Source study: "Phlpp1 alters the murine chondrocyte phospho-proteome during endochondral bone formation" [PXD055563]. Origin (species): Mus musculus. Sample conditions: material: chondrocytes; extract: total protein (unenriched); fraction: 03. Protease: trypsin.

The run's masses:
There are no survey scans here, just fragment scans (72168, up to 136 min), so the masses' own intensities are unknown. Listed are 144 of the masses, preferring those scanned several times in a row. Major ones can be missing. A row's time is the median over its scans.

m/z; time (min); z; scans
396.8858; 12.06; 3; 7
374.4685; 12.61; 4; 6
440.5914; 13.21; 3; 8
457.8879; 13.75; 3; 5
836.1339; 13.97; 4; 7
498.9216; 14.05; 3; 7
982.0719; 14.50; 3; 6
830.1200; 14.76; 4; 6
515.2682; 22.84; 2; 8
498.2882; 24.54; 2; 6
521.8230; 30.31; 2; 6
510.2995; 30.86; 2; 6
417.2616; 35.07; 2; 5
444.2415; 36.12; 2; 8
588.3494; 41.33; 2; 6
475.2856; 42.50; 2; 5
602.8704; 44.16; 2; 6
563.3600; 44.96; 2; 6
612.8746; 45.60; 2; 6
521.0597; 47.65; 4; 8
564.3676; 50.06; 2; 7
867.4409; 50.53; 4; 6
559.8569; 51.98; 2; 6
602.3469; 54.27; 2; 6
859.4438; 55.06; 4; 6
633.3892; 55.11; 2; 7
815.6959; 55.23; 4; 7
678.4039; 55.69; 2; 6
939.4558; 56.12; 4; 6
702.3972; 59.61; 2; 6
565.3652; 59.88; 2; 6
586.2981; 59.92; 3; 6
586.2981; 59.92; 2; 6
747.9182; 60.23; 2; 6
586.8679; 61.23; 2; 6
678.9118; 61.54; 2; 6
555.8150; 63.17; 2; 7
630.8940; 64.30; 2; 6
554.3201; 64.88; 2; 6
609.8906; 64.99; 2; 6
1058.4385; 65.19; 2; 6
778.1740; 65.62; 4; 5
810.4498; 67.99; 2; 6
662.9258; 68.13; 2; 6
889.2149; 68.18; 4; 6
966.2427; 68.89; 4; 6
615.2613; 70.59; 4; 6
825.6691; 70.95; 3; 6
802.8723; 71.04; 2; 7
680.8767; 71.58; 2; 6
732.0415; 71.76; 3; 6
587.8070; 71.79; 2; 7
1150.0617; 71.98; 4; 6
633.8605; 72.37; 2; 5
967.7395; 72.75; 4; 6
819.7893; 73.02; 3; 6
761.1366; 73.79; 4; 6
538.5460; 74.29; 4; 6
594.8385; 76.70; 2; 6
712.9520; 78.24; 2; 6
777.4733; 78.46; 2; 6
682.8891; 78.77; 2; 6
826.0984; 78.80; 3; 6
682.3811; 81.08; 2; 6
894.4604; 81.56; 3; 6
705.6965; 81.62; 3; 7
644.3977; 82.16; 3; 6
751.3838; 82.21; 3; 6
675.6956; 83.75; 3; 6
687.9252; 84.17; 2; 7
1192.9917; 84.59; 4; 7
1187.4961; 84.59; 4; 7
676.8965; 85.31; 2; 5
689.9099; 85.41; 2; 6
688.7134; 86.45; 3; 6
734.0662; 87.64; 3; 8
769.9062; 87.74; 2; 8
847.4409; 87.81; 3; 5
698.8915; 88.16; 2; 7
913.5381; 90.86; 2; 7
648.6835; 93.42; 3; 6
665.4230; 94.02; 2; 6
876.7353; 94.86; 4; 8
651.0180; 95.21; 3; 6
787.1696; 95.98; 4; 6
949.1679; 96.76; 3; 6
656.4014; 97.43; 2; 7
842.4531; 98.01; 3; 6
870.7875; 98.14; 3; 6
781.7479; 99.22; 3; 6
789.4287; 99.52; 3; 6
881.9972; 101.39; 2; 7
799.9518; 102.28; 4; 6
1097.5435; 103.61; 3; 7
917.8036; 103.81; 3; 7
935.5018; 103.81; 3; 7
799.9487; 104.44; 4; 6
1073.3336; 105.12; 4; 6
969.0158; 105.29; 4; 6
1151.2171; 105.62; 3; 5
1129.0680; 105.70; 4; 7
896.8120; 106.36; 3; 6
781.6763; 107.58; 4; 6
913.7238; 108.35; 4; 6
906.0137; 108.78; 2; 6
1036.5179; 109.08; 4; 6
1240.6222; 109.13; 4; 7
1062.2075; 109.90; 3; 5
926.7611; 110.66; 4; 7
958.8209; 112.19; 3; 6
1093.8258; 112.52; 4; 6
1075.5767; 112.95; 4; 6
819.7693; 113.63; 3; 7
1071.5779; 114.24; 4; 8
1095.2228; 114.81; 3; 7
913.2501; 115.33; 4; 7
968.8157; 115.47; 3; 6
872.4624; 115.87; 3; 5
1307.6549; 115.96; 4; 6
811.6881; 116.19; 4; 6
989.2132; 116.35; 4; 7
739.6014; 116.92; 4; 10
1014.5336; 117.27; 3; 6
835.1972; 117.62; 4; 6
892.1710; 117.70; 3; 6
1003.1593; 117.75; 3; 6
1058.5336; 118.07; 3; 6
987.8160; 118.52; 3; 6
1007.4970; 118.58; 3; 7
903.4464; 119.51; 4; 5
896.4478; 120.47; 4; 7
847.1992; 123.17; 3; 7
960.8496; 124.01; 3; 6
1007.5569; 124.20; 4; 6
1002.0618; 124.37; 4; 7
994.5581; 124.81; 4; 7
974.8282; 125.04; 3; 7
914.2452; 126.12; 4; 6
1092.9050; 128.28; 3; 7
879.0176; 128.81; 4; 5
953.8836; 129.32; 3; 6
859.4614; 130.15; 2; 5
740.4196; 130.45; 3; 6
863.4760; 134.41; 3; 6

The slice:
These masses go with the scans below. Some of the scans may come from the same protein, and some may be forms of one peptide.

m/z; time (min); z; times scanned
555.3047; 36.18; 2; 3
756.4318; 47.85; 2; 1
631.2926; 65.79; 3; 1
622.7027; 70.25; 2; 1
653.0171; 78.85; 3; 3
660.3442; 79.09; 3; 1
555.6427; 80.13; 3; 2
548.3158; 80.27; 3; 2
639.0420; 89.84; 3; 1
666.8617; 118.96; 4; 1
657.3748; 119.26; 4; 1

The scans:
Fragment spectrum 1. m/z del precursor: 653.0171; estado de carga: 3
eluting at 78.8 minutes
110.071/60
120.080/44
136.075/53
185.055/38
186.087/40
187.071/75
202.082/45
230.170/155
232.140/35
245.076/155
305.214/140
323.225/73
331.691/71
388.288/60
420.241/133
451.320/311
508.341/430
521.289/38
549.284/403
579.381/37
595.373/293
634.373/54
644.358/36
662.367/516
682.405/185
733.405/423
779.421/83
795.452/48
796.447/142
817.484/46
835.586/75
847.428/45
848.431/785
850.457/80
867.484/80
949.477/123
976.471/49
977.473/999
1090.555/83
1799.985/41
Best candidate: [TMTpro]-DELADEIANSSGK[TMTpro]
Match confidence: firm
Peak identities: b6 977.473, b5 848.431, b3 662.367, y2 508.341, b4 733.405, b2 549.284, y1 451.320, y3 595.373, y4 682.405, int(DE) 245.076, y5 796.447, cleaved tag 305.214, b1 420.241, a6 949.477, y5-NH3 779.421, b7 1090.555, y6 867.484, y6-NH3 850.457, int(AD) 187.071, a3 634.373, int(NS) 202.082, int(AN) 186.087, a2 521.289, b3-H2O 644.358

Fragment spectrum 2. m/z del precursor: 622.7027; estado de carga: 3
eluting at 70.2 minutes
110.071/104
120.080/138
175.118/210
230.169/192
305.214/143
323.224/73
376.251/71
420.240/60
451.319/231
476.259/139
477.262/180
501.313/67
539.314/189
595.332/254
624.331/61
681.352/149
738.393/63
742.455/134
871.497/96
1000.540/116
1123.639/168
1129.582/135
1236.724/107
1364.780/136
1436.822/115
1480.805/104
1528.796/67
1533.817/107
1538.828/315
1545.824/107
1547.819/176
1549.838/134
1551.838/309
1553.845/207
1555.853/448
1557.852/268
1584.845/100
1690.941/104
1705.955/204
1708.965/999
Best candidate: [TMTpro]-K[TMTpro]EEELQAALAR
Match confidence: good
Peak identities: y1 175.118, cleaved tag 305.214, y10 1129.582, y7 742.455, y9 1000.540, b7 1436.822, y8 871.497, y5 501.313

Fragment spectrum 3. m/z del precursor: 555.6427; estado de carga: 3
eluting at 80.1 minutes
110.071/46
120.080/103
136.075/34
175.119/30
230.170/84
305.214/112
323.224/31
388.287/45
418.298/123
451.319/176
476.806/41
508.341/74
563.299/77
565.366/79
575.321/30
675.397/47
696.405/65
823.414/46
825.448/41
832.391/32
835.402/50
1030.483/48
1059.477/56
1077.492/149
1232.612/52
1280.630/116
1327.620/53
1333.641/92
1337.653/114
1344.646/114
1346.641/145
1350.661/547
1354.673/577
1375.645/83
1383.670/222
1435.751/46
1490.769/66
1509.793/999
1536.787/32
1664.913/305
Best candidate: [TMTpro]-LQEMESAVK[TMTpro] with a sodium ion in place of a proton (+21.982 Da) (unlocalised)
Match confidence: speculative
Competing matches: [TMTpro]-LFMEM[Oxidation]NQK[TMTpro], speculative
Different peptides fit this precursor.
Peak identities under the best match: p 1664.913, y1 451.319, b1 418.298, cleaved tag 305.214, b3 675.397

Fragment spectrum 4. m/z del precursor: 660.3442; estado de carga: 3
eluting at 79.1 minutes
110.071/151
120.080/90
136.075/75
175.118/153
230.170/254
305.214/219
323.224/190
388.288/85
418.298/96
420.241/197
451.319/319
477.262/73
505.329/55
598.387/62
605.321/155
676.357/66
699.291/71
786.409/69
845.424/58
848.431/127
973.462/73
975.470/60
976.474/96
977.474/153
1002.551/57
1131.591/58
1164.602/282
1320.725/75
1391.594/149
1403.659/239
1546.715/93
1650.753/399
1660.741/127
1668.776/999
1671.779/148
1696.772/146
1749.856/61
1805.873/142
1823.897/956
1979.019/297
Best candidate: unknown

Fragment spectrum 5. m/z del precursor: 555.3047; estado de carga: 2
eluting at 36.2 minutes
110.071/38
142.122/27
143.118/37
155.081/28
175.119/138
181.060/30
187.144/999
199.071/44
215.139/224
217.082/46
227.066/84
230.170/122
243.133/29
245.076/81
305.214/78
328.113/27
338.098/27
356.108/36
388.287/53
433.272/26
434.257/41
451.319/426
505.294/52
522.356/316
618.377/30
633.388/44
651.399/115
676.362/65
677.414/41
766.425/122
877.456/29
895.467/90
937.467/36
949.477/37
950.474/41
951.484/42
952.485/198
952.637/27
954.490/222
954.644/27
Best candidate: TLEDEAK[TMTpro]
Match confidence: firm
Peak identities: a2 187.144, y1 451.319, y2 522.356, b2 215.139, y4 766.425, y3 651.399, y5 895.467, int(ED-H2O) 227.066, int(ED) 245.076, cleaved tag 305.214, int(ED-CO) 217.082, y3-H2O 633.388, y5-H2O 877.456, int(LE) 243.133

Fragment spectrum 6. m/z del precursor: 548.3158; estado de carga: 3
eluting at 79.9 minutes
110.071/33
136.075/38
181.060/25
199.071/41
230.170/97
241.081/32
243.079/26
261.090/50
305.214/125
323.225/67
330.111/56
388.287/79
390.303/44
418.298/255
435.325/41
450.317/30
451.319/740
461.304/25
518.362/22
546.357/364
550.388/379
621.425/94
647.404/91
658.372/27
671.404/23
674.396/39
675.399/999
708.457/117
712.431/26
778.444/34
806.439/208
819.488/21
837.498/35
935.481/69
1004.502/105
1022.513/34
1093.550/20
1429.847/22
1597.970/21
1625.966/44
Best candidate: [TMTpro]-LQEMESAVK[TMTpro]
Match confidence: firm
Peak identities: b3 675.399, y1 451.319, y2 550.388, b2 546.357, b1 418.298, b4 806.439, cleaved tag 305.214, y4 708.457, b6-H2O 1004.502, y3 621.425, a3 647.404, b5 935.481, int(EM) 261.090, a1 390.303, y5 837.498, a4 778.444, b6 1022.513, b3-NH3 658.372, int(EM-H2O) 243.079, a2 518.362, y5-H2O 819.488, b7 1093.550

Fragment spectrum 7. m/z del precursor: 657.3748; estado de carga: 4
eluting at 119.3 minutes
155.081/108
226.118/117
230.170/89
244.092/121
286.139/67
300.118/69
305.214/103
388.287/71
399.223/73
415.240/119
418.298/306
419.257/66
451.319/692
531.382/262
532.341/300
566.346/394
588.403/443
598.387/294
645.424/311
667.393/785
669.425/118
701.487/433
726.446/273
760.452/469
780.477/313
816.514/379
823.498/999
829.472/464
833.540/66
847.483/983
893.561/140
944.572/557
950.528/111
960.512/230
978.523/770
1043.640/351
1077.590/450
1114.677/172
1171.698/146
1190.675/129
Best candidate: [TMTpro]-IIGLDQVAGMSETALPGAFK[TMTpro]
Match confidence: firm
Peak identities: y5 823.498, y1 451.319, b6 944.572, b3 588.403, b4 701.487, b5 816.514, b7 1043.640, b1 418.298, y2 598.387, y4 726.446, b2 531.382, b8 1114.677, b9 1171.698, int(DQ) 244.092, y3 669.425, int(PGA) 226.118, int(PG) 155.081, cleaved tag 305.214, int(IGLD) 399.223, int(GLD) 286.139
Likely also present: [TMTpro]-NLLDSMVLITDK[TMTpro], charge 3, m/z 657.39; its peaks: b2 532.341, y2 566.346, b3 645.424, y3 667.393, b4 760.452, y4 780.477, b5 847.483, y5 893.561, b6 978.523, b7 1077.590, b8 1190.675

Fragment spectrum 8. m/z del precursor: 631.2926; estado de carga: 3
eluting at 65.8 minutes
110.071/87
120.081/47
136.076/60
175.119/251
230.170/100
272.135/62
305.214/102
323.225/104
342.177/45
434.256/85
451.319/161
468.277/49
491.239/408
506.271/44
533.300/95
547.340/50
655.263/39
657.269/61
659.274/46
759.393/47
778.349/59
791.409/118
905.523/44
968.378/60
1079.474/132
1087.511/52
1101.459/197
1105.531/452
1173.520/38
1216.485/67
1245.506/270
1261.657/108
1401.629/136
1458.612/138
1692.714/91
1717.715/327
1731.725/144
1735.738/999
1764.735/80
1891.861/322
Best candidate: [TMTpro]-ELEDATETADAMNR and a sodium ion in place of a proton (+21.982 Da), position not fixed by the fragments
Match confidence: good
Peak identities: y4 491.239, p 1891.861, y1 175.119, y10 1101.459, y13 1458.612, b10 1401.629, b4 791.409, cleaved tag 305.214, b1 434.256, y11 1216.485, y2-NH3 272.135, y7 778.349, b2 547.340

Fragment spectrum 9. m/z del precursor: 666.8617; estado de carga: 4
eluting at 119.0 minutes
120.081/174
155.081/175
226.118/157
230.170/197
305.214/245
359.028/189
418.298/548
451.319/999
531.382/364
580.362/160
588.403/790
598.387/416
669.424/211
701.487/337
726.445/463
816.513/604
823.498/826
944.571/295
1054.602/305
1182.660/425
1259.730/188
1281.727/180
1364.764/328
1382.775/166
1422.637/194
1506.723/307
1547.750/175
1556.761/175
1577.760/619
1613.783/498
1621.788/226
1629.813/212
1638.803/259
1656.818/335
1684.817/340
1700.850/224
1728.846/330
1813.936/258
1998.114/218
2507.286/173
Compared with scan 7, this peptide measures about 37.95 Da heavier. Shared peaks include scan 7's b4, b5, b6, y1, y2, y3, y4 and y5.
Best candidate: [TMTpro]-IIGLDQVAGMSETALPGAFK[TMTpro] with a calcium ion in place of two protons (+37.947 Da) (unlocalised)
Match confidence: good
Peak identities: y1 451.319, y5 823.498, b3 588.403, b5 816.513, b1 418.298, y4 726.445, y2 598.387, b2 531.382, b4 701.487, b14 1728.846, b6 944.571, cleaved tag 305.214, y13 1621.788, a14 1700.850, y3 669.424, int(PG) 155.081, b12 1556.761, immonium F 120.081, int(PGA) 226.118

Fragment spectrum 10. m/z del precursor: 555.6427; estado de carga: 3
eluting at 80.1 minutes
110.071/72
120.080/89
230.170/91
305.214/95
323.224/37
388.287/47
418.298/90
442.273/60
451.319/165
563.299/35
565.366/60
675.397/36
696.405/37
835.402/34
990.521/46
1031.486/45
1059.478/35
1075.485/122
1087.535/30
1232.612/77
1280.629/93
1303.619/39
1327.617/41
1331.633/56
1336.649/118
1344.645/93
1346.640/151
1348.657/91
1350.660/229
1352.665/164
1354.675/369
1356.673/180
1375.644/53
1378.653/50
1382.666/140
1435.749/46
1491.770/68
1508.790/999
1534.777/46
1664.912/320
Best candidate: unidentified

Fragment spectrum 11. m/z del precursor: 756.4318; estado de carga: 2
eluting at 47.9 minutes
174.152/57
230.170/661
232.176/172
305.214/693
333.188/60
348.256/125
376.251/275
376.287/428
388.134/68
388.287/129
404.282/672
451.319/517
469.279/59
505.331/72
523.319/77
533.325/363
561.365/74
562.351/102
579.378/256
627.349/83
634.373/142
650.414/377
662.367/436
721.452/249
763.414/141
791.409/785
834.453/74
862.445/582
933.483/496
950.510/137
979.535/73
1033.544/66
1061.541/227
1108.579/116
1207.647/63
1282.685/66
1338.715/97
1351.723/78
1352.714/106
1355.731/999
Best candidate: [TMTpro]-VEEEAAQK[TMTpro]
Match confidence: firm
Peak identities: b4 791.409, cleaved tag 305.214, b1 404.282, b5 862.445, y1 451.319, b6 933.483, b3 662.367, a1 376.287, y3 650.414, b2 533.325, y2 579.378, y4 721.452, b7 1061.541, a3 634.373, a4 763.414, y7 1108.579, y2-NH3 562.351, a5 834.453, y2-H2O 561.365, y6 979.535, a2 505.331, int(EEE) 388.134, a7 1033.544

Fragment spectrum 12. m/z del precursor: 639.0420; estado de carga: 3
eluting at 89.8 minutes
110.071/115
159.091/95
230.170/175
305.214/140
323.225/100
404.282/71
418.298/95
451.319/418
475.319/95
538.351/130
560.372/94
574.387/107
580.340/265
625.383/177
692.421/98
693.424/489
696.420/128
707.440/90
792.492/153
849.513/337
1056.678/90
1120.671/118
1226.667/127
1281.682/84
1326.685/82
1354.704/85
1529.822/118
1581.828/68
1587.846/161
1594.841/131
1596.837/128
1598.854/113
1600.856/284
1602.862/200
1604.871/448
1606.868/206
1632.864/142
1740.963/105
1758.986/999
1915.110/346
Best candidate: unassigned

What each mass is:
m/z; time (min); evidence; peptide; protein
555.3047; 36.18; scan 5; TLEDEAK[TMTpro]; Myh9
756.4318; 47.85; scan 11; [TMTpro]-VEEEAAQK[TMTpro]; Myh9
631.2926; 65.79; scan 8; [TMTpro]-ELEDATETADAMNR plus a sodium ion in place of a proton (+21.982 Da), site not determined; Myh9
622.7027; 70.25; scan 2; [TMTpro]-K[TMTpro]EEELQAALAR; Myh9 (or a close relative)
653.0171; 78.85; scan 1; [TMTpro]-DELADEIANSSGK[TMTpro]; Myh9
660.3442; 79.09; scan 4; unknown; -
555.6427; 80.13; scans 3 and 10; [TMTpro]-LQEMESAVK[TMTpro] + a sodium ion in place of a proton (+21.982 Da) (site open) (only a guess); Myh9, if the peptide is right
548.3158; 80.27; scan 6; [TMTpro]-LQEMESAVK[TMTpro]; Myh9
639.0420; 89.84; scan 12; unknown; -
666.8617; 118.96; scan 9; [TMTpro]-IIGLDQVAGMSETALPGAFK[TMTpro] with a calcium ion in place of two protons (+37.947 Da) (unlocalised); Myh9
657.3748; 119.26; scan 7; [TMTpro]-IIGLDQVAGMSETALPGAFK[TMTpro]; Myh9

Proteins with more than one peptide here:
- Scans 1, 2, 5, 6, 7, 8, 9 and 11: 7 peptides of Myosin-9 (Myh9, Q8VDD5). These scans cover residues 618-637, 1081-1099, 1175-1181, 1704-1716, 1794-1802 and 1899-1912 of its 1960 residues. 1 of the peptides could also come from a close relative. Scan 3 may belong here too.